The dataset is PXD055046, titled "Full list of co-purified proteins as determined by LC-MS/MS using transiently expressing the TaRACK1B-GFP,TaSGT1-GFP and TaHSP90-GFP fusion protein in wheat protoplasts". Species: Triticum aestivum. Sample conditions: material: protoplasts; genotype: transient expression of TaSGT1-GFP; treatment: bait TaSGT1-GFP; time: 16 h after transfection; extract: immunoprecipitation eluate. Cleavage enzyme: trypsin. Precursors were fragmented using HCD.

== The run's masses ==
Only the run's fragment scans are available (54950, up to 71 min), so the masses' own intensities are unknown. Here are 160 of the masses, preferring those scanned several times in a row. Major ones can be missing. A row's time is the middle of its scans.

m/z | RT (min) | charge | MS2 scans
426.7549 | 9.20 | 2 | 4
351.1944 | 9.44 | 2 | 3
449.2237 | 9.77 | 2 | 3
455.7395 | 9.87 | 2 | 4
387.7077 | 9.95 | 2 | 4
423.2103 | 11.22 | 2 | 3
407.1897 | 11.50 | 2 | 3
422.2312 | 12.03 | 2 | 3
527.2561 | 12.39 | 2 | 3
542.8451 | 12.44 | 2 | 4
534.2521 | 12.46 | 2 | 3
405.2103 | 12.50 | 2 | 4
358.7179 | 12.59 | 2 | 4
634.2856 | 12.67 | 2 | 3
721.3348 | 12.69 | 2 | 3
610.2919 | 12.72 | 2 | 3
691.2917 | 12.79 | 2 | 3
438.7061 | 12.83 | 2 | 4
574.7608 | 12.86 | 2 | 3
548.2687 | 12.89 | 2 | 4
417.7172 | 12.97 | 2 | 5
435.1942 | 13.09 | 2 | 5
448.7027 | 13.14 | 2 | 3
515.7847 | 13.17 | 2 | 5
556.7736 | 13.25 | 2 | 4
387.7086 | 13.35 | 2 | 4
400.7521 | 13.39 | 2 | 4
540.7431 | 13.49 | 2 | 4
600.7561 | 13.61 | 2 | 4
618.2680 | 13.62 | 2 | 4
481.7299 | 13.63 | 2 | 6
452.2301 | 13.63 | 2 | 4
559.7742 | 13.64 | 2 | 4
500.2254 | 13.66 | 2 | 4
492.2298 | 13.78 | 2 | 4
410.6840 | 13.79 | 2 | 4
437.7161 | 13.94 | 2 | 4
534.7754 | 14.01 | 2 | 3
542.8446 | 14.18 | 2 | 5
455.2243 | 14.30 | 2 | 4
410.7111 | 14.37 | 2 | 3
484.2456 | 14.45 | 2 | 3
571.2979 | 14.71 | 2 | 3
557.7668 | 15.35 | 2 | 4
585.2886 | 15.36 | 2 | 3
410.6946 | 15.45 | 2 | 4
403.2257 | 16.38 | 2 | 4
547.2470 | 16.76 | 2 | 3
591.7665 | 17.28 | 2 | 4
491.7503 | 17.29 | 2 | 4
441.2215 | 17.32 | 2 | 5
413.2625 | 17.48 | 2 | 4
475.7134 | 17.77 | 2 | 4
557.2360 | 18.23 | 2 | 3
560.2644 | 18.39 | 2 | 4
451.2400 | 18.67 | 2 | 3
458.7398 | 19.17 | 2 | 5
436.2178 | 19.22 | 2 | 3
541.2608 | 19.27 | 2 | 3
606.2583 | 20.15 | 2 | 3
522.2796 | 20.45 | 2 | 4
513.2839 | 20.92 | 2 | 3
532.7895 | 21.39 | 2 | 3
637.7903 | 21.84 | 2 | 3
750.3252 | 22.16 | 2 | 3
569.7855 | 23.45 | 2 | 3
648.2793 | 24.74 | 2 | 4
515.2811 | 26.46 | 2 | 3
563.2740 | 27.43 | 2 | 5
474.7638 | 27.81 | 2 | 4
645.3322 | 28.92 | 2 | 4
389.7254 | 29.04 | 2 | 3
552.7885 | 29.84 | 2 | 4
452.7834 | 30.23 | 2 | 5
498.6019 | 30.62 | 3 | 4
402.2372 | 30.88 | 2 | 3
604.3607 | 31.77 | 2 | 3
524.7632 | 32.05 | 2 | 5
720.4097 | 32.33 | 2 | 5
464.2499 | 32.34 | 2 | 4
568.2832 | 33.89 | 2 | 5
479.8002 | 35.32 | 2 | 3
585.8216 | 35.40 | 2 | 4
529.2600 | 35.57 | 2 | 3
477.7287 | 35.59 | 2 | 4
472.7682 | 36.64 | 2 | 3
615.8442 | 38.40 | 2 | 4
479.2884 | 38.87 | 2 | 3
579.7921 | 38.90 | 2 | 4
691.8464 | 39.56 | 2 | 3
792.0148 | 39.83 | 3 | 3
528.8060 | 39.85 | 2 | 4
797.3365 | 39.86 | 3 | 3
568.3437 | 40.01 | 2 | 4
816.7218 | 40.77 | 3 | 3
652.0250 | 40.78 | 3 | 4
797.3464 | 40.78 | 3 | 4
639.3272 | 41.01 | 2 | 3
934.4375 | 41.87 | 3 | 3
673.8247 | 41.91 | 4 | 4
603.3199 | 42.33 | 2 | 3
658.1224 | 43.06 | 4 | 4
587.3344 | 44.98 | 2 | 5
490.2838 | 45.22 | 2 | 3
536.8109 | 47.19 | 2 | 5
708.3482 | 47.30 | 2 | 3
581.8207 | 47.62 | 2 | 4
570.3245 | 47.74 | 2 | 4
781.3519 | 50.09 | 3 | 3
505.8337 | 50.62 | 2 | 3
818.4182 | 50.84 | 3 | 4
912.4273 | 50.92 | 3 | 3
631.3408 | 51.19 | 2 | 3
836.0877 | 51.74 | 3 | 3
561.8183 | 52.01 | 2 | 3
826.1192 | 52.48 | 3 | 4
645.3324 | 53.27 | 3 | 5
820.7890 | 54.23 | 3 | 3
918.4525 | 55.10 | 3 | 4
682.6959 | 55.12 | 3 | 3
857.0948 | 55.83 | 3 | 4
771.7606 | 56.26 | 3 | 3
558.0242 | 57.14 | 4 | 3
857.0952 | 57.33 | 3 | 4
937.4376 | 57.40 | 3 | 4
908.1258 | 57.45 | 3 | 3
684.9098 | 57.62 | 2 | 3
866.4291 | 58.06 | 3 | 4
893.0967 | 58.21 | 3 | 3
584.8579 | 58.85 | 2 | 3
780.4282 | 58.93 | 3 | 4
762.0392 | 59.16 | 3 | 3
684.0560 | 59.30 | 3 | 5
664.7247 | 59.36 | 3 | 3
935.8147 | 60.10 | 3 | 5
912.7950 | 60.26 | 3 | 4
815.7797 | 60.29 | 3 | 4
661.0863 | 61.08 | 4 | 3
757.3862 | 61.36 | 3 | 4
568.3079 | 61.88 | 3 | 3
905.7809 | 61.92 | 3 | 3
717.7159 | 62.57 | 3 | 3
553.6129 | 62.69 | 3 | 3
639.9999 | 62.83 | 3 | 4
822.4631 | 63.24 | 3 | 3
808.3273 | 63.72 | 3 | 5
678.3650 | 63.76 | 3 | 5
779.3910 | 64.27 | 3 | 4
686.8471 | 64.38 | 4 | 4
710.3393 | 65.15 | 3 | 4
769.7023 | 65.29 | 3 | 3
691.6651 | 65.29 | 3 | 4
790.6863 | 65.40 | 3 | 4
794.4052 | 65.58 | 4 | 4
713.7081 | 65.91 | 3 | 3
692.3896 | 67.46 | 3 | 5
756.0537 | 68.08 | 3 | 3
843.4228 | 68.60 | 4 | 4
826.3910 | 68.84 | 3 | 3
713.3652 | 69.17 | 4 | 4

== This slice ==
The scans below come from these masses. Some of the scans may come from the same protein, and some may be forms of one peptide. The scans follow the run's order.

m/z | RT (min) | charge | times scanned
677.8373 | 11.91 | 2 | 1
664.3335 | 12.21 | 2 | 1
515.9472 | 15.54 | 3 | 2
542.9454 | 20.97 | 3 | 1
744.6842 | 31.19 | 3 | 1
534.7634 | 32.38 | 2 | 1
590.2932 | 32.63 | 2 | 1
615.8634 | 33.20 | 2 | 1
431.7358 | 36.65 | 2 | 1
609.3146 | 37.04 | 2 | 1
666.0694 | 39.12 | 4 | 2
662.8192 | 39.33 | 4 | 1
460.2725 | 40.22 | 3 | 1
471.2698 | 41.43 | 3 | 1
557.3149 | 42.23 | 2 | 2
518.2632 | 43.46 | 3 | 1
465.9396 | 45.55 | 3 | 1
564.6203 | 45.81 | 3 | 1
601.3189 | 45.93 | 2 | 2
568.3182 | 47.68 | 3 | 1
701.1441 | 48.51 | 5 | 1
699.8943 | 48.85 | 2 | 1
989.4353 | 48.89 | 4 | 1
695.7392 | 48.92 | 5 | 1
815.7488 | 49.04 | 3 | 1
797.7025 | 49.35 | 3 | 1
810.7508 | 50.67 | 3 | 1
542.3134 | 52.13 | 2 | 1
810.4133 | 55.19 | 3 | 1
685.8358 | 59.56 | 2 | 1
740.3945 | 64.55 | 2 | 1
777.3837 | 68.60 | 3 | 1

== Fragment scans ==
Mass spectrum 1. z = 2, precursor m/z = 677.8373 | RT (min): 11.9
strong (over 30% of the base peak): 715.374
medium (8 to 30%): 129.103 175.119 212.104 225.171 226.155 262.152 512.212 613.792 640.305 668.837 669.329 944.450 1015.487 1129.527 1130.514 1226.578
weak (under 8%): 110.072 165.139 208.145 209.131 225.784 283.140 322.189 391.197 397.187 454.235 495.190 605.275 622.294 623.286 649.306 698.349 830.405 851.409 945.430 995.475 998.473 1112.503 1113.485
Annotation: 175.119 = y1, 208.145 = b2-18, 209.131 = b2-17, 212.104 = int(PN), 226.155 = b2, 262.152 = y2, 283.140 = int(PNA), 322.189 = b3-18, 391.197 = y3, 397.187 = int(PNAN), 512.212 = int(PNAND), 605.275 = y11-17^2, 613.792 = y11^2, 622.294 = b6-18, 623.286 = b6-17, 640.305 = b6, 668.837 = precursor-18^2, 669.329 = precursor-17^2, 698.349 = y6-17, 715.374 = y6, 830.405 = y7, 851.409 = b8, 944.450 = y8, 1015.487 = y9, 1112.503 = y10-17, 1129.527 = y10, 1226.578 = y11
Top candidate: KPNANDPNLESR - secure
From: a variant or close relative of Lipoxygenase (CFC21_060314, A0A9R1KFK0)

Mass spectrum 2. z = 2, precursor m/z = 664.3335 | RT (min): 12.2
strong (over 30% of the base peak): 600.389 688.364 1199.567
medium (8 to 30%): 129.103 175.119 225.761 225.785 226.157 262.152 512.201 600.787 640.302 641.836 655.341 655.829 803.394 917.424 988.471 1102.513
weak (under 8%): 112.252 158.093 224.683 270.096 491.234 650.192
Annotation: 158.093 = y1-17, 175.119 = y1, 226.157 = b2, 262.152 = y2, 640.302 = b6, 655.341 = precursor-18^2, 655.829 = precursor-17^2, 688.364 = y6, 803.394 = y7, 917.424 = y8, 988.471 = y9, 1102.513 = y10, 1199.567 = y11
Top candidate: KPNANDPSLESR - secure
From: a variant or close relative of Lipoxygenase (CFC21_060314, A0A9R1KFK0)

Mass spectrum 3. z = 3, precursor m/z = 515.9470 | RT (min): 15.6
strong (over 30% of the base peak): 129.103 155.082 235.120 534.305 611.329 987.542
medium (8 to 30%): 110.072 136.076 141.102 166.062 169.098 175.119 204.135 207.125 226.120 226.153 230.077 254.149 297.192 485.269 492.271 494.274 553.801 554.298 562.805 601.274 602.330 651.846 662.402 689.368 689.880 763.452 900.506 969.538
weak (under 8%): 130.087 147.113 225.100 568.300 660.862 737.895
Annotation: 110.072 = imm(H), 136.076 = imm(Y), 141.102 = a2, 155.082 = int(PG), 169.098 = b2, 175.119 = y1, 207.125 = int(PH-28), 225.100 = int(HS), 226.120 = b3, 235.120 = int(PH), 254.149 = int(PGV), 485.269 = y8-18^2, 492.271 = y13^3, 494.274 = y8^2, 534.305 = y4, 553.801 = y9-18^2, 554.298 = y9-17^2, 562.805 = y9^2, 602.330 = y10-18^2, 611.329 = y10^2, 660.862 = y11^2, 662.402 = y5, 689.368 = y12^2, 737.895 = y13^2, 763.452 = y6, 900.506 = y7, 969.538 = y8-18, 987.542 = y8
Top candidate: APGVPHSHTKPYVR - secure

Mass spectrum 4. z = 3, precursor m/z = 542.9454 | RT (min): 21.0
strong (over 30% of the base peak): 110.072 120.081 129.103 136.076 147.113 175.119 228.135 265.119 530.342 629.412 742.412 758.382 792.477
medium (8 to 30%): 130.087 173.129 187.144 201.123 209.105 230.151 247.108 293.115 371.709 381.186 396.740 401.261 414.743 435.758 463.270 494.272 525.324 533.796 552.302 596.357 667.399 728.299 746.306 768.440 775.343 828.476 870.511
Annotation: 110.072 = imm(H), 120.081 = imm(F), 129.103 = y1-18, 130.087 = y1-17, 147.113 = y1, 525.324 = y4, 596.357 = y5, 667.399 = y6, 728.299 = b7-18, 746.306 = b7, 768.440 = y7
Top candidate: FGDHTSTITAAHIQK - probable
From: Lipoxygenase (CFC21_060314, A0A9R1KFK0)

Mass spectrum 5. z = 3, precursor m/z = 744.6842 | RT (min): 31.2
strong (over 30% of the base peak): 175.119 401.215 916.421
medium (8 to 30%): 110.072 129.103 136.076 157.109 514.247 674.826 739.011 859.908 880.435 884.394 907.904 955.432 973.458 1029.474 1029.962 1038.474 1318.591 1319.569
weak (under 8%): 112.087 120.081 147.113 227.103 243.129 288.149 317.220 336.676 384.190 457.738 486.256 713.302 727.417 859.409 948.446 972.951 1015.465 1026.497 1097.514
Annotation: 112.087 = imm(R-17), 136.076 = imm(Y), 157.109 = y1-18, 175.119 = y1, 227.103 = int(PE), 288.149 = b2, 336.676 = y5^2, 384.190 = y3-17, 401.215 = y3, 457.738 = y7^2, 514.247 = b4, 674.826 = y11^2, 739.011 = precursor-17^3, 859.908 = y15^2, 884.394 = b8, 907.904 = b16-17^2, 916.421 = b16^2, 955.432 = b9, 972.951 = y17^2, 973.458 = y17^2 M+1, 1026.497 = y8-17, 1029.474 = b18^2, 1029.962 = y18-17^2, 1038.474 = y18^2, 1097.514 = y9-17, 1318.591 = b12
Top candidate: RMPEPGTDAYAELERDPER - secure
From: Lipoxygenase (CFC21_060314, A0A9R1KFK0)

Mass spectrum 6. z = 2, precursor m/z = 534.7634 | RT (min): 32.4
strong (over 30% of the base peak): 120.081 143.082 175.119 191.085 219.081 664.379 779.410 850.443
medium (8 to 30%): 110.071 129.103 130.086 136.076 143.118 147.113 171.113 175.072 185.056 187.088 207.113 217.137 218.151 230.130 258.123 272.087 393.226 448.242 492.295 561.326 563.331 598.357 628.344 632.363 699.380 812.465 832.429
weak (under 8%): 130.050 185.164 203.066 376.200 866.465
Annotation: 120.081 = imm(F), 143.118 = int(AV-28), 171.113 = int(AV), 175.119 = y1, 191.085 = a2, 219.081 = b2, 376.200 = y3-17, 393.226 = y3, 492.295 = y4, 563.331 = y5, 664.379 = y6, 779.410 = y7, 832.429 = y8-18, 850.443 = y8
Top candidate: SMADTAVFAR - secure
From: Thioredoxin domain-containing protein (CFC21_094401, A0A9R1MWD0)

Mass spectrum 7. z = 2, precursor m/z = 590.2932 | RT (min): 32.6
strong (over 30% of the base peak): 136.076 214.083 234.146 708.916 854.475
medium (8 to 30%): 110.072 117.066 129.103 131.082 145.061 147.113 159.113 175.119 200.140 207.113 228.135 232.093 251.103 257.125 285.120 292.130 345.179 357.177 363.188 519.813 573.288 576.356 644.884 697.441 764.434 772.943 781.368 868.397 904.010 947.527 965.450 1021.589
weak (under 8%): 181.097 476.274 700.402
Annotation: 136.076 = imm(Y), 175.119 = y1, 781.368 = y6, 868.397 = y7, 965.450 = y8
Top candidate: LTPSGYEWAR - probable
From: MPN domain-containing protein (CFC21_101250, A0A9R1M2Q0)

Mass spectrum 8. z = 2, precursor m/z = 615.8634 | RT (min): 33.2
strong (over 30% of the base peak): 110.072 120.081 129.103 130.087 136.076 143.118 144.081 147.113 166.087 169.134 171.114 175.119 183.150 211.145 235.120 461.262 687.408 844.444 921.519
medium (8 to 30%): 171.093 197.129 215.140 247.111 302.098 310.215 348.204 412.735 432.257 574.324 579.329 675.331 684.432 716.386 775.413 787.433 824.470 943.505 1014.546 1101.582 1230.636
Annotation: 110.072 = imm(H), 129.103 = y1-18, 130.087 = y1-17, 147.113 = y1, 183.150 = a2, 211.145 = b2, 310.215 = b3, 348.204 = int(PHI), 412.735 = y7^2, 461.262 = y8^2, 574.324 = y5, 687.408 = y6, 824.470 = y7, 921.519 = y8
Top candidate: LPVPHIIQADK - secure
From: a variant or close relative of Lipoxygenase (CFC21_060314, A0A9R1KFK0)

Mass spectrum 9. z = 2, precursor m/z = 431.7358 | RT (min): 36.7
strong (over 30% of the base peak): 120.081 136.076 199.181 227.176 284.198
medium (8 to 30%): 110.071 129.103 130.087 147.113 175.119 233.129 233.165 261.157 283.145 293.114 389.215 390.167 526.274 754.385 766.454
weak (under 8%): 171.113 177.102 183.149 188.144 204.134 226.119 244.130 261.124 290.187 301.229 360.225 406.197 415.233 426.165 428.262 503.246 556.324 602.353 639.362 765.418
Annotation: 129.103 = y1-18, 130.087 = y1-17, 147.113 = y1, 204.134 = y2, 233.129 = a2, 244.130 = y3-17, 261.124 = b2, 261.157 = y3, 360.225 = y4, 390.167 = b3, 503.246 = b4, 602.353 = y6
Top candidate: M(+15.99)LELVGGK - probable
From: DNA-directed RNA polymerase subunit beta (A0A3B6PEF9)
Likely co-fragmented peptide: LLFYDLHGGGAK/3 at m/z 430.90, with 227.176 = b2, 389.215 = y5, 526.274 = y6, 639.362 = y7, 754.385 = y8, 765.418 = b6

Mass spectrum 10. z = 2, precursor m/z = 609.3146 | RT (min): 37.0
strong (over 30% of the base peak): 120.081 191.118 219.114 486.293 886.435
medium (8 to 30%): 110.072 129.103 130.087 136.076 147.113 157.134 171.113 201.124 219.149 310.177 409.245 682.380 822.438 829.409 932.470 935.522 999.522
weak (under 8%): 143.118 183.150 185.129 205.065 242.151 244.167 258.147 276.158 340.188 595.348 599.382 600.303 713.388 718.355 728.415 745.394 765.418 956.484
Annotation: 120.081 = imm(F), 129.103 = y1-18, 130.087 = y1-17, 136.076 = imm(Y), 143.118 = int(LG-28), 147.113 = y1, 157.134 = int(AL-28), 171.113 = int(LG), 185.129 = int(AL), 191.118 = a2, 205.065 = int(GM(+15.99)), 219.114 = b2, 242.151 = int(ALG), 310.177 = y2, 409.245 = y3, 595.348 = y5, 682.380 = y6, 745.394 = b8-64, 765.418 = y7-64, 822.438 = y8-64, 829.409 = y7, 886.435 = y8, 935.522 = y9-64, 999.522 = y9
Top candidate: FALGM(+15.99)SSVVYK - secure
From: Lipoxygenase (CFC21_060314, A0A9R1KFK0)

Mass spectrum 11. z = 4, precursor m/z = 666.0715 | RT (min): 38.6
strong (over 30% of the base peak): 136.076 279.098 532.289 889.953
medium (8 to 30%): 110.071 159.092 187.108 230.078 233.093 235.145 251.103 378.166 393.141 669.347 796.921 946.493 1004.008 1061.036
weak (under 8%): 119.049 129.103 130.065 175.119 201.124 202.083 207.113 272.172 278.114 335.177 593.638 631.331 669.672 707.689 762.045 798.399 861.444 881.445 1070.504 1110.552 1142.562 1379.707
Annotation: 110.071 = imm(H), 136.076 = imm(Y), 175.119 = y1, 202.083 = int(GGS), 230.078 = int(ND), 251.103 = a2, 272.172 = y2, 278.114 = int(YN), 279.098 = b2, 335.177 = y5^2, 378.166 = b3, 393.141 = int(YND), 532.289 = y4, 593.638 = y17^3, 631.331 = y18^3, 669.347 = y5, 669.672 = y19^3, 707.689 = y20^3, 762.045 = y21^3, 796.921 = y15^2, 798.399 = y6, 861.444 = y16^2, 881.445 = y17-17^2, 889.953 = y17^2, 946.493 = y18^2, 1004.008 = y19^2, 1061.036 = y20^2, 1070.504 = y10, 1142.562 = y21^2, 1379.707 = y13
Top candidate: YDVYNDLGEGRPVLGGSAEHPYPR - secure
From: Lipoxygenase (CFC21_060314, A0A9R1KFK0)

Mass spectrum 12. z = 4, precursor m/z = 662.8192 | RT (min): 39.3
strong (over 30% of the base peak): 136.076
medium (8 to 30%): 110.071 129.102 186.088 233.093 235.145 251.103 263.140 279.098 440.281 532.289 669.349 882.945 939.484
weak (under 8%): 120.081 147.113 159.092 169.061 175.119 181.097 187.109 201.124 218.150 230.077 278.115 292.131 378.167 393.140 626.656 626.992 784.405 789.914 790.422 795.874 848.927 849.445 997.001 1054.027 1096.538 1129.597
Annotation: 110.071 = imm(H), 136.076 = imm(Y), 175.119 = y1, 230.077 = int(ND), 235.145 = int(VY-28), 251.103 = a2, 263.140 = int(VY), 278.115 = int(YN), 279.098 = b2, 378.167 = b3, 393.140 = int(YND), 532.289 = y4, 626.656 = y18^3, 626.992 = y18^3 M+1, 669.349 = y5, 789.914 = y15^2, 790.422 = y15^2 M+1, 882.945 = y17^2, 939.484 = y18^2, 997.001 = y19^2, 1054.027 = y20^2
Top candidate: YDVYNDLGEGRPVLGGSADHPYPR picked at isotope +1 - probable
From: a variant or close relative of Lipoxygenase (CFC21_060314, A0A9R1KFK0)

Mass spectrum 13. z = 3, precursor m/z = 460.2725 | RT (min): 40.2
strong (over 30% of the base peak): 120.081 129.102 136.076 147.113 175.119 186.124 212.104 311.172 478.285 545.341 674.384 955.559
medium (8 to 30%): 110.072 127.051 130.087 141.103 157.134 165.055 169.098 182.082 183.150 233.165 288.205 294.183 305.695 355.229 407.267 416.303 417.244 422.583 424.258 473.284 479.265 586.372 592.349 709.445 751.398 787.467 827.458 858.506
Annotation: 129.102 = y1-18, 130.087 = y1-17, 147.113 = y1, 183.150 = a2, 311.172 = int(PNV), 416.303 = y3, 424.258 = b4, 478.285 = y8^2, 479.265 = int(PNVPA), 545.341 = y4, 592.349 = b6, 674.384 = y5, 787.467 = y6, 858.506 = y7, 955.559 = y8
Top candidate: LPNVPALEELRK - secure
From: a variant or close relative of Lipoxygenase (CFC21_060314, A0A9R1KFK0)

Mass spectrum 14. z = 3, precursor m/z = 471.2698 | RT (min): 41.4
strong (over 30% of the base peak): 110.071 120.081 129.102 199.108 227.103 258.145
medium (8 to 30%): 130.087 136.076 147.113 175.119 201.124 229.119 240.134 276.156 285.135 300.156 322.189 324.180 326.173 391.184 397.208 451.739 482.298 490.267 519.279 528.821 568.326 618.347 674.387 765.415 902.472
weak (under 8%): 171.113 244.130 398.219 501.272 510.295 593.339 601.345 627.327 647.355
Annotation: 129.102 = y1-18, 130.087 = y1-17, 147.113 = y1, 601.345 = y10^2, 674.387 = y5
Top candidate: LPM(+15.99)VPALEELRK - probable
From: Lipoxygenase (CFC21_060314, A0A9R1KFK0)

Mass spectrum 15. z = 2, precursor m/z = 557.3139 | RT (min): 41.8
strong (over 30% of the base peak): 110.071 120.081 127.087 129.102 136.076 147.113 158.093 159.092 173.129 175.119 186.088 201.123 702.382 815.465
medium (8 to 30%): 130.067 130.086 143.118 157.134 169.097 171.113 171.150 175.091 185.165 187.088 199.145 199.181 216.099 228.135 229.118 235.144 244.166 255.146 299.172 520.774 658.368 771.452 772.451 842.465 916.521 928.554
Annotation: 158.093 = a2, 175.119 = y1, 186.088 = b2, 299.172 = b3, 702.382 = y6, 815.465 = y7, 928.554 = y8
Top candidate: NAILAEDLVR - probable
From: Golgin candidate 6 (LOC123119812, A0A3B6MMW4)

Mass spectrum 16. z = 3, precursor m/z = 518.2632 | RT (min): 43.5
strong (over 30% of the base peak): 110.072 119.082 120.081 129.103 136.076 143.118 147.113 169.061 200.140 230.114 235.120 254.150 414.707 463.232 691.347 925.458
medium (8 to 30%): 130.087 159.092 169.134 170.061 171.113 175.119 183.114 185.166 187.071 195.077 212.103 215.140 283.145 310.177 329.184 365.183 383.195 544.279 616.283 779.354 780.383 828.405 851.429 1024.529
Annotation: 110.072 = imm(H), 120.081 = imm(F), 129.103 = y1-18, 130.087 = y1-17, 136.076 = imm(Y), 143.118 = int(GI-28), 147.113 = y1, 169.061 = b2-18, 171.113 = int(GI), 187.071 = b2, 212.103 = int(TQ-18), 215.140 = int(IT), 230.114 = int(TQ), 235.120 = int(PH), 310.177 = y2, 329.184 = int(TQV), 383.195 = b4-18, 414.707 = y6^2, 463.232 = y7^2, 544.279 = y4, 691.347 = y5, 779.354 = int(PHFSFY), 828.405 = y6, 925.458 = y7, 1024.529 = y8
Top candidate: EGITQVPHFSFYK - secure
From: Thioredoxin domain-containing protein (CFC21_094401, A0A9R1MWD0)

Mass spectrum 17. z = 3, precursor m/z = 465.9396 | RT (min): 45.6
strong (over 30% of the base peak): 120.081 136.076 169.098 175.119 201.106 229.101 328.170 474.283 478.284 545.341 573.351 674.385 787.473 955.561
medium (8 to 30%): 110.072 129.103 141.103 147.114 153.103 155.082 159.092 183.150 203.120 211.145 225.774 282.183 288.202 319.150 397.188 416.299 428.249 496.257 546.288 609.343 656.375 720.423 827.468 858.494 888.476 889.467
Annotation: 129.103 = y1-18, 147.114 = y1, 183.150 = a2, 211.145 = b2, 282.183 = int(PAL), 328.170 = int(PMV), 416.299 = y3, 428.249 = y11^3, 478.284 = y8^2, 496.257 = int(PMVPA), 545.341 = y4, 609.343 = b6, 656.375 = y5-18, 674.385 = y5, 787.473 = y6, 955.561 = y8
Top candidate: LPMVPALEELRK - secure
From: Lipoxygenase (CFC21_060314, A0A9R1KFK0)

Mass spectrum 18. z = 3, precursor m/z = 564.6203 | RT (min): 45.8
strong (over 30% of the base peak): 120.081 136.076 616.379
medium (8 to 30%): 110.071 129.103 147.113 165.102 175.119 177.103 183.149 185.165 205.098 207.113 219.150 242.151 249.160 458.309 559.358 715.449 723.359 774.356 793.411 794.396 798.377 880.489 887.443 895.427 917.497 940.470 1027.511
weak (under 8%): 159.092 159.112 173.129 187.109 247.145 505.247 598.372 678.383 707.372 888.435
Annotation: 110.071 = imm(H), 129.103 = y1-18, 136.076 = imm(Y), 147.113 = y1, 183.149 = a2, 505.247 = b4, 798.377 = y7
Top candidate: LPYMLLYPNTSDHK - uncertain
From: Lipoxygenase (CFC21_060314, A0A9R1KFK0), if the peptide is right
Likely co-fragmented peptide: FVQSVSEEAVGTGLIR/3 at m/z 564.64, with 175.119 = y1, 247.145 = b2, 458.309 = y4, 559.358 = y5, 616.379 = y6, 715.449 = y7

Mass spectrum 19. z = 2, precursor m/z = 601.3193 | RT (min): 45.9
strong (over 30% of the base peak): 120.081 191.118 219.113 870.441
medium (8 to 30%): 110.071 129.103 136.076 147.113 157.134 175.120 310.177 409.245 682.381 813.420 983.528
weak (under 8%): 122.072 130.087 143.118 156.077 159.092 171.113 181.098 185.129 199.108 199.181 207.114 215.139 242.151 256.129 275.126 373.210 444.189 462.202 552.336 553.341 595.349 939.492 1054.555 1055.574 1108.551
Against scan 10, the neutral mass is about 15.99 Da lighter. Shared peaks include scan 10's b2, y1, y2, y3, y5 and y6. Moved by the same mass: that scan's y7 to 813.420, y8 to 870.441, y9 to 983.528.
Annotation: 120.081 = imm(F), 129.103 = y1-18, 130.087 = y1-17, 136.076 = imm(Y), 143.118 = int(LG-28), 147.113 = y1, 157.134 = int(AL-28), 171.113 = int(LG), 185.129 = int(AL), 191.118 = a2, 219.113 = b2, 242.151 = int(ALG), 310.177 = y2, 373.210 = int(SSVV), 409.245 = y3, 595.349 = y5, 682.381 = y6, 813.420 = y7, 870.441 = y8, 983.528 = y9, 1054.555 = y10
Top candidate: FALGMSSVVYK - secure
From: Lipoxygenase (CFC21_060314, A0A9R1KFK0)

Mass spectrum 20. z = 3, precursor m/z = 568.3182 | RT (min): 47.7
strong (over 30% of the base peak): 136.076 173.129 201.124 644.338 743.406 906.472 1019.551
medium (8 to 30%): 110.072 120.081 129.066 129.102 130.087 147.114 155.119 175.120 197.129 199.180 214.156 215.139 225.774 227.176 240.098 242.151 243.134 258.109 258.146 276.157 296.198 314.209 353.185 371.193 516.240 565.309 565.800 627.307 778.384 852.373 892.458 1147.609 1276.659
Annotation: 129.102 = y1-18, 130.087 = y1-17, 136.076 = imm(Y), 147.114 = y1, 173.129 = a2, 197.129 = int(VP), 199.180 = int(LL-28), 201.124 = b2, 214.156 = int(QI-28), 215.139 = int(LE-28), 227.176 = int(LL), 240.098 = int(EQ-18), 242.151 = int(QI), 243.134 = int(LE), 258.109 = int(EQ), 258.146 = y2-18, 276.157 = y2, 296.198 = b3-18, 314.209 = b3, 353.185 = int(LEQ-18), 371.193 = int(LEQ), 565.309 = y9-18^2, 565.800 = y9-17^2, 627.307 = y5-17, 644.338 = y5, 743.406 = y6, 906.472 = y7, 1019.551 = y8, 1147.609 = y9, 1276.659 = y10
Top candidate: LSLLEQIYVPRDEK - secure
From: Lipoxygenase (CFC21_060314, A0A9R1KFK0)

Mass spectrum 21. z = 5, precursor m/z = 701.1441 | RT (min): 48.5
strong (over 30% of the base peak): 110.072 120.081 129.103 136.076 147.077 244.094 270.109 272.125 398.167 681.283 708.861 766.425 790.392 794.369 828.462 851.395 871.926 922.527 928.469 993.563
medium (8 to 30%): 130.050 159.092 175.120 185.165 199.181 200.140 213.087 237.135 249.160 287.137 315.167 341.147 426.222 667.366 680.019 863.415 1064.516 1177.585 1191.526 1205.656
Annotation: 110.072 = imm(H), 136.076 = imm(Y), 175.120 = y1, 213.087 = int(PD), 237.135 = b2, 244.094 = int(DQ), 270.109 = int(GPD), 272.125 = int(GDV), 341.147 = b6^2, 398.167 = int(GPDQ), 426.222 = y3, 667.366 = y5, 681.283 = b6, 708.861 = y13^2, 790.392 = y14^2, 794.369 = b7, 851.395 = b8, 863.415 = y15-17^2, 871.926 = y15^2, 922.527 = y8, 928.469 = y16^2, 993.563 = y9, 1191.526 = b11
Top candidate: VHEEEGIGPDQLAGDVLYYGDNHAGVVQLHNR - probable
From: a variant or close relative of Thioredoxin domain-containing protein (CFC21_094401, A0A9R1MWD0)

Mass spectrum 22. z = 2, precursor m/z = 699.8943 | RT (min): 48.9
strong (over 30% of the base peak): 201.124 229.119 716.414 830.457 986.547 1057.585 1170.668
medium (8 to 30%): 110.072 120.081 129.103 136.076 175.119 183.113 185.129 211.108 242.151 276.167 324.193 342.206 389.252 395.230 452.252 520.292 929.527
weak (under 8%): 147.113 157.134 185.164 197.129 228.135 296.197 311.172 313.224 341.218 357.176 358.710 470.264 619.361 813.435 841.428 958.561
Annotation: 157.134 = int(LA-28), 175.119 = y1, 185.129 = int(LA), 197.129 = int(PV), 201.124 = a2, 211.108 = b2-18, 228.135 = int(AGV), 229.119 = b2, 242.151 = int(LAG), 276.167 = y2, 311.172 = int(VNP), 324.193 = b3-18, 341.218 = int(VLAG), 342.206 = b3, 358.710 = y6^2, 389.252 = y3, 395.230 = b4-18, 452.252 = b5-18, 470.264 = b5, 520.292 = y4, 619.361 = y5, 716.414 = y6, 813.435 = y7-17, 830.457 = y7, 929.527 = y8, 986.547 = y9, 1057.585 = y10, 1170.668 = y11
Top candidate: EVLAGVNPVMITR - secure
From: Lipoxygenase (CFC21_060314, A0A9R1KFK0)

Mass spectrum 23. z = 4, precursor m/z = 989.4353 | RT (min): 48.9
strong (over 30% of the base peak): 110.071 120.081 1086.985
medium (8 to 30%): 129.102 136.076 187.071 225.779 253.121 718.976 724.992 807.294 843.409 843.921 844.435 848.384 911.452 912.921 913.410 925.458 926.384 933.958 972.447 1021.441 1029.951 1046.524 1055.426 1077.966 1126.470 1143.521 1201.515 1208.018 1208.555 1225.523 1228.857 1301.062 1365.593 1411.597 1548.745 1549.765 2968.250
Annotation: 110.071 = imm(H), 120.081 = imm(F), 136.076 = imm(Y), 187.071 = int(EG), 253.121 = y2, 724.992 = b17^3, 807.294 = b6, 848.384 = b13^2, 912.921 = b14^2, 926.384 = y8, 1021.441 = b16-17^2, 1029.951 = b16^2, 1055.426 = y9, 1077.966 = b17-18^2, 1086.985 = b17^2, 1126.470 = y10, 1143.521 = b18^2, 1225.523 = y11, 1301.062 = b21^2, 1365.593 = b22^2, 1411.597 = y13
Top candidate: DFYHEDHRPTHFLEFSNIEEGEVAEGDREDTFS - probable
From: MPN domain-containing protein (CFC21_101250, A0A9R1M2Q0)

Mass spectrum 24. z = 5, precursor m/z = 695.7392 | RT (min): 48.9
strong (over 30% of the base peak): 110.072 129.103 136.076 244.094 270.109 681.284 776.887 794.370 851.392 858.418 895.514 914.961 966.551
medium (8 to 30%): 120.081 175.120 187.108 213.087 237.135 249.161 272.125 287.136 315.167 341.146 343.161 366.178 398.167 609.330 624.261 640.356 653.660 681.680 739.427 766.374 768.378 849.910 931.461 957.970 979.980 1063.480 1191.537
Annotation: 110.072 = imm(H), 136.076 = imm(Y), 175.120 = y1, 213.087 = int(PD), 237.135 = b2, 244.094 = int(DQ), 270.109 = int(GPD), 272.125 = int(GDV), 341.146 = b6^2, 343.161 = int(AGDV), 366.178 = b3, 398.167 = int(GPDQ), 609.330 = y11^2, 624.261 = b5, 640.356 = y5, 681.284 = b6, 681.680 = y18^3, 739.427 = y6, 766.374 = a7, 768.378 = y14-17^2, 776.887 = y14^2, 794.370 = b7, 849.910 = y15-17^2, 851.392 = b8, 858.418 = y15^2, 895.514 = y8, 914.961 = y16^2, 966.551 = y9, 1063.480 = b10, 1191.537 = b11
Top candidate: VHEEEGIGPDQLAGDVLYYGDNHAGVVQLHSR - secure
From: Thioredoxin domain-containing protein (CFC21_094401, A0A9R1MWD0)

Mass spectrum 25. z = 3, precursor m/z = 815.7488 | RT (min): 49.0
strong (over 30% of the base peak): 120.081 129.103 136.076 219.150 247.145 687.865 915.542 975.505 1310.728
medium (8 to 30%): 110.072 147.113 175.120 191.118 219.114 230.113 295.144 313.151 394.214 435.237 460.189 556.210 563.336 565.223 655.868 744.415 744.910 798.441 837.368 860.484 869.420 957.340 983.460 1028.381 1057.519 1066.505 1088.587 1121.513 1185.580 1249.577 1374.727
Annotation: 120.081 = imm(F), 136.076 = imm(Y), 175.120 = y1, 191.118 = int(FA-28), 219.114 = int(FA), 219.150 = a2, 247.145 = b2, 295.144 = int(FF), 313.151 = int(PSQ), 394.214 = b3, 435.237 = y3, 460.189 = int(PSQM(+15.99)), 563.336 = y4, 655.868 = y12-64^2, 687.865 = y12^2, 744.415 = y13^2, 744.910 = y13^2 M+1, 915.542 = y8, 1310.728 = y12-64, 1374.727 = y12
Top candidate: VFFANDTYLPSQM(+15.99)PAALKPYR - probable
From: Lipoxygenase (CFC21_060314, A0A9R1KFK0)

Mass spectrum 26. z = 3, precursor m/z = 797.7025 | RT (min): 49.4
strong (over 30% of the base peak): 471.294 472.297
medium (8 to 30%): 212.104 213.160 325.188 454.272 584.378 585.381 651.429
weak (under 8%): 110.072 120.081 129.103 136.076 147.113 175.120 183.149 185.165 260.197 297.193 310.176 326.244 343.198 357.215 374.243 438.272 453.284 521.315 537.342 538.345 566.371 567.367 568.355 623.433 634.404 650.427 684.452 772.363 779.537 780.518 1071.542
Annotation: no ion series assigned
Top candidate: none found

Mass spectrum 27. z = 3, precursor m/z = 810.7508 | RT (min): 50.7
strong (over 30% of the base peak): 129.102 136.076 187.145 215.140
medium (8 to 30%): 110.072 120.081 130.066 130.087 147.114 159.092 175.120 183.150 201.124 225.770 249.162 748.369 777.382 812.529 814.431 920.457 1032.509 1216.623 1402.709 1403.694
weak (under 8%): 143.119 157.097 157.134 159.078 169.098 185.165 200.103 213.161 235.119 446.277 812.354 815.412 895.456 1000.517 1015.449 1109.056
Annotation: 110.072 = imm(H), 129.102 = y1-18, 130.087 = y1-17, 147.114 = y1, 159.092 = imm(W), 185.165 = int(IV-28), 187.145 = a2, 201.124 = int(VT), 213.161 = int(IV), 215.140 = b2, 235.119 = int(PH), 446.277 = y3, 895.456 = y14^2, 1216.623 = y10, 1402.709 = y11
Top candidate: TIVTEPHHIWPSLTDEQWLK - probable
From: MPN domain-containing protein (CFC21_101250, A0A9R1M2Q0)

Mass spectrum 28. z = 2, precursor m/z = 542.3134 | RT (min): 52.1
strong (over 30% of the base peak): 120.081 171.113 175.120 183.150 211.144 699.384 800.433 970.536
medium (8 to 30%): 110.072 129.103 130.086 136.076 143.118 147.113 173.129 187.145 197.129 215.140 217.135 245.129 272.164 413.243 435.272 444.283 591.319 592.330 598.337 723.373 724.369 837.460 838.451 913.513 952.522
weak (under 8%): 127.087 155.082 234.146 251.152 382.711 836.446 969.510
Annotation: 120.081 = imm(F), 136.076 = imm(Y), 143.118 = a2, 171.113 = b2, 175.120 = y1, 187.145 = int(LT-28), 197.129 = int(LT-18), 215.140 = int(LT), 435.272 = y3, 598.337 = y4, 699.384 = y5, 800.433 = y6, 913.513 = y7, 952.522 = y8-18, 970.536 = y8
Top candidate: IGLTTYFLR - secure
From: Golgin candidate 6 (LOC123119812, A0A3B6MMW4)

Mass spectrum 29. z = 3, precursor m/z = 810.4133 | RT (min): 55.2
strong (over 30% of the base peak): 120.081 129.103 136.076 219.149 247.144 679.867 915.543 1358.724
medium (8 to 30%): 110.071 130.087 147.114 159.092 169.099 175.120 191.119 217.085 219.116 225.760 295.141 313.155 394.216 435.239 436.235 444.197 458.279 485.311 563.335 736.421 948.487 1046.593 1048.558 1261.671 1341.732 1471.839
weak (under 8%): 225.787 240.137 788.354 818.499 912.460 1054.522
Compared with scan 25, the neutral mass is about 16.01 Da lighter. Recurring here: scan 25's b2, b3, y1, y3, y4 and y8. Moved by the same mass, divided by the ion's charge: that scan's y12 to 1358.724, y12^2 to 679.867, y13^2 to 736.421.
Annotation: 120.081 = imm(F), 136.076 = imm(Y), 169.099 = int(PA), 175.120 = y1, 191.119 = int(FA-28), 217.085 = int(DT), 219.116 = int(FA), 219.149 = a2, 240.137 = int(PAA), 247.144 = b2, 295.141 = int(PSQ-18), 313.155 = int(PSQ), 394.216 = b3, 435.239 = y3, 444.197 = int(PSQM), 458.279 = y8^2, 563.335 = y4, 679.867 = y12^2, 736.421 = y13^2, 818.499 = y7, 915.543 = y8, 1046.593 = y9, 1261.671 = y11, 1341.732 = y12-17, 1358.724 = y12, 1471.839 = y13
Top candidate: VFFANDTYLPSQMPAALKPYR - secure
From: Lipoxygenase (CFC21_060314, A0A9R1KFK0)

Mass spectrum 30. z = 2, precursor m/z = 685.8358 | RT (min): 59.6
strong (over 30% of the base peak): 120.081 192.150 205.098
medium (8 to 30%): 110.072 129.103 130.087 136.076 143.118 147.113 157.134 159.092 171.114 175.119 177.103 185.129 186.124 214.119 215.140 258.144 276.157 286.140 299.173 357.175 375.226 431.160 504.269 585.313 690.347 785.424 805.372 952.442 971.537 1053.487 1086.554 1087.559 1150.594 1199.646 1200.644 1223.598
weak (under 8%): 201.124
Annotation: 120.081 = imm(F), 129.103 = y1-18, 130.087 = y1-17, 143.118 = int(GL-28), 147.113 = y1, 159.092 = imm(W), 171.114 = int(GL), 177.103 = a2, 205.098 = b2, 215.140 = int(LT), 258.144 = y2-18, 276.157 = y2, 375.226 = y3, 431.160 = int(DWE), 504.269 = y4, 690.347 = y5, 805.372 = y6, 952.442 = y7, 1053.487 = y8, 1223.598 = y10
Top candidate: FGLTFDWEVEK - secure
From: Lipoxygenase (CFC21_060314, A0A9R1KFK0)
Likely co-fragmented peptide: LANVAVDAVLDSVSIATTHR/3 at m/z 684.71, with 175.119 = y1, 185.129 = b2, 299.173 = b3, 585.313 = y5, 785.424 = y7, 1086.554 = y10, 1199.646 = y11

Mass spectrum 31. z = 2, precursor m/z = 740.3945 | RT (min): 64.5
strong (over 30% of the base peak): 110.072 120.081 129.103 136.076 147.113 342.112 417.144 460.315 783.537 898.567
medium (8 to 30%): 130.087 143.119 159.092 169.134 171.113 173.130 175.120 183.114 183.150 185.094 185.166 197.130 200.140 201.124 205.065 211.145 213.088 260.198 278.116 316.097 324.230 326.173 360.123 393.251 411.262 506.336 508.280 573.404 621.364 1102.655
Annotation: 120.081 = imm(F), 129.103 = y1-18, 130.087 = y1-17, 147.113 = y1, 173.130 = int(IS-28), 183.114 = int(IS-18), 183.150 = int(PL-28), 201.124 = int(IS), 205.065 = int(M(+15.99)G), 211.145 = int(PL), 213.088 = b2-18, 260.198 = y2, 324.230 = int(PLI), 326.173 = int(DPL), 360.123 = b3-18, 411.262 = int(PLIS), 417.144 = b4-18, 460.315 = y4, 573.404 = y5, 783.537 = y7, 898.567 = y8, 1102.655 = y10
Top candidate: ETM(+15.99)GFDPLISILK - secure
From: Golgin candidate 6 (LOC123119812, A0A3B6MMW4)

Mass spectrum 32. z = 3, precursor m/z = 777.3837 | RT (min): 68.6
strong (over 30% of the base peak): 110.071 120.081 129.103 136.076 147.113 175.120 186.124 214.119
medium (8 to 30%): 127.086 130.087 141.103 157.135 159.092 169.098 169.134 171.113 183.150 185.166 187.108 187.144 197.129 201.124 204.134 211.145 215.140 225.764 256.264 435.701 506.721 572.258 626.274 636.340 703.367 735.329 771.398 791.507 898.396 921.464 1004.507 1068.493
Annotation: 120.081 = imm(F), 129.103 = y1-18, 130.087 = y1-17, 147.113 = y1, 186.124 = a2, 187.108 = y2-17, 204.134 = y2, 214.119 = b2, 636.340 = y6, 771.398 = b7, 921.464 = y9, 1004.507 = y10-64, 1068.493 = y10
Top candidate: NVLDLTDFGATIM(+15.99)DGIGDFLGK picked at isotope +2 - probable
From: Lipoxygenase (CFC21_060314, A0A9R1KFK0)

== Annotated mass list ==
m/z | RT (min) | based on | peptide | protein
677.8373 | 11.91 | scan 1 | KPNANDPNLESR | a variant or close relative of Lipoxygenase (A0A9R1KFK0)
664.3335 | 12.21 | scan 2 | KPNANDPSLESR | a variant or close relative of Lipoxygenase (A0A9R1KFK0)
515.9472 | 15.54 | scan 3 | APGVPHSHTKPYVR | -
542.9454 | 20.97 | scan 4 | FGDHTSTITAAHIQK | Lipoxygenase (A0A9R1KFK0)
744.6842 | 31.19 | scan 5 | RMPEPGTDAYAELERDPER | Lipoxygenase (A0A9R1KFK0)
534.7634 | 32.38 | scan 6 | SMADTAVFAR | Thioredoxin domain-containing protein (A0A9R1MWD0)
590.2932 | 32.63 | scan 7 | LTPSGYEWAR | MPN domain-containing protein (A0A9R1M2Q0)
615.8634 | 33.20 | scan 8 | LPVPHIIQADK | a variant or close relative of Lipoxygenase (A0A9R1KFK0)
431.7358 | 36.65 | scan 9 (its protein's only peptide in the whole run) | M(+15.99)LELVGGK | DNA-directed RNA polymerase subunit beta (A0A3B6PEF9) (rests on one peptide)
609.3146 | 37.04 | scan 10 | FALGM(+15.99)SSVVYK | Lipoxygenase (A0A9R1KFK0)
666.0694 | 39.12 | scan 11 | YDVYNDLGEGRPVLGGSAEHPYPR | Lipoxygenase (A0A9R1KFK0)
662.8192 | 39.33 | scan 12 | YDVYNDLGEGRPVLGGSADHPYPR picked at isotope +1 | a variant or close relative of Lipoxygenase (A0A9R1KFK0)
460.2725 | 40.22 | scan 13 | LPNVPALEELRK | a variant or close relative of Lipoxygenase (A0A9R1KFK0)
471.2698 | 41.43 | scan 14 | LPM(+15.99)VPALEELRK | Lipoxygenase (A0A9R1KFK0)
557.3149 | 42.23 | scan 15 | NAILAEDLVR | Golgin candidate 6 (A0A3B6MMW4)
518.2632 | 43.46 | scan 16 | EGITQVPHFSFYK | Thioredoxin domain-containing protein (A0A9R1MWD0)
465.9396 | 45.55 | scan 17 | LPMVPALEELRK | Lipoxygenase (A0A9R1KFK0)
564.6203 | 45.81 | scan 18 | LPYMLLYPNTSDHK (only a guess) | Lipoxygenase (A0A9R1KFK0), if the peptide is right
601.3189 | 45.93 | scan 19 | FALGMSSVVYK | Lipoxygenase (A0A9R1KFK0)
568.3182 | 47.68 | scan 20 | LSLLEQIYVPRDEK | Lipoxygenase (A0A9R1KFK0)
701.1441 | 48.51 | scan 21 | VHEEEGIGPDQLAGDVLYYGDNHAGVVQLHNR | a variant or close relative of Thioredoxin domain-containing protein (A0A9R1MWD0)
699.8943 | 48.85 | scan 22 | EVLAGVNPVMITR | Lipoxygenase (A0A9R1KFK0)
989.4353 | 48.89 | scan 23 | DFYHEDHRPTHFLEFSNIEEGEVAEGDREDTFS | MPN domain-containing protein (A0A9R1M2Q0)
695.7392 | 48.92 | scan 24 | VHEEEGIGPDQLAGDVLYYGDNHAGVVQLHSR | Thioredoxin domain-containing protein (A0A9R1MWD0)
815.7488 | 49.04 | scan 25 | VFFANDTYLPSQM(+15.99)PAALKPYR | Lipoxygenase (A0A9R1KFK0)
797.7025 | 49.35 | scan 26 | unknown | -
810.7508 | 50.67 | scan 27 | TIVTEPHHIWPSLTDEQWLK | MPN domain-containing protein (A0A9R1M2Q0)
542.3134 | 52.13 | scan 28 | IGLTTYFLR | Golgin candidate 6 (A0A3B6MMW4)
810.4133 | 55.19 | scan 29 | VFFANDTYLPSQMPAALKPYR | Lipoxygenase (A0A9R1KFK0)
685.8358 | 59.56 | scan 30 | FGLTFDWEVEK | Lipoxygenase (A0A9R1KFK0)
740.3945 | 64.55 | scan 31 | ETM(+15.99)GFDPLISILK | Golgin candidate 6 (A0A3B6MMW4)
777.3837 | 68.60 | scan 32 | NVLDLTDFGATIM(+15.99)DGIGDFLGK picked at isotope +2 | Lipoxygenase (A0A9R1KFK0)

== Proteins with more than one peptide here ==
- Scans 1, 2, 4, 5, 8, 10, 11, 12, 13, 14, 17, 19, 20, 22, 25, 29, 30 and 32: 15 peptides of Lipoxygenase (CFC21_060314, A0A9R1KFK0) or of its close relatives. Scan 18 may belong here too.
- Scans 6, 16, 21 and 24: 4 peptides of Thioredoxin domain-containing protein (CFC21_094401, A0A9R1MWD0) or of its close relatives.
- Scans 7, 23 and 27: 3 peptides of MPN domain-containing protein (CFC21_101250, A0A9R1M2Q0). These scans cover residues 1989-2008, 2260-2269 and 2333-2365 of its 2365 residues.
- Scans 15, 28 and 31: 3 peptides of Golgin candidate 6 (LOC123119812, A0A3B6MMW4). These scans cover residues 268-280, 617-625 and 748-757 of its 932 residues.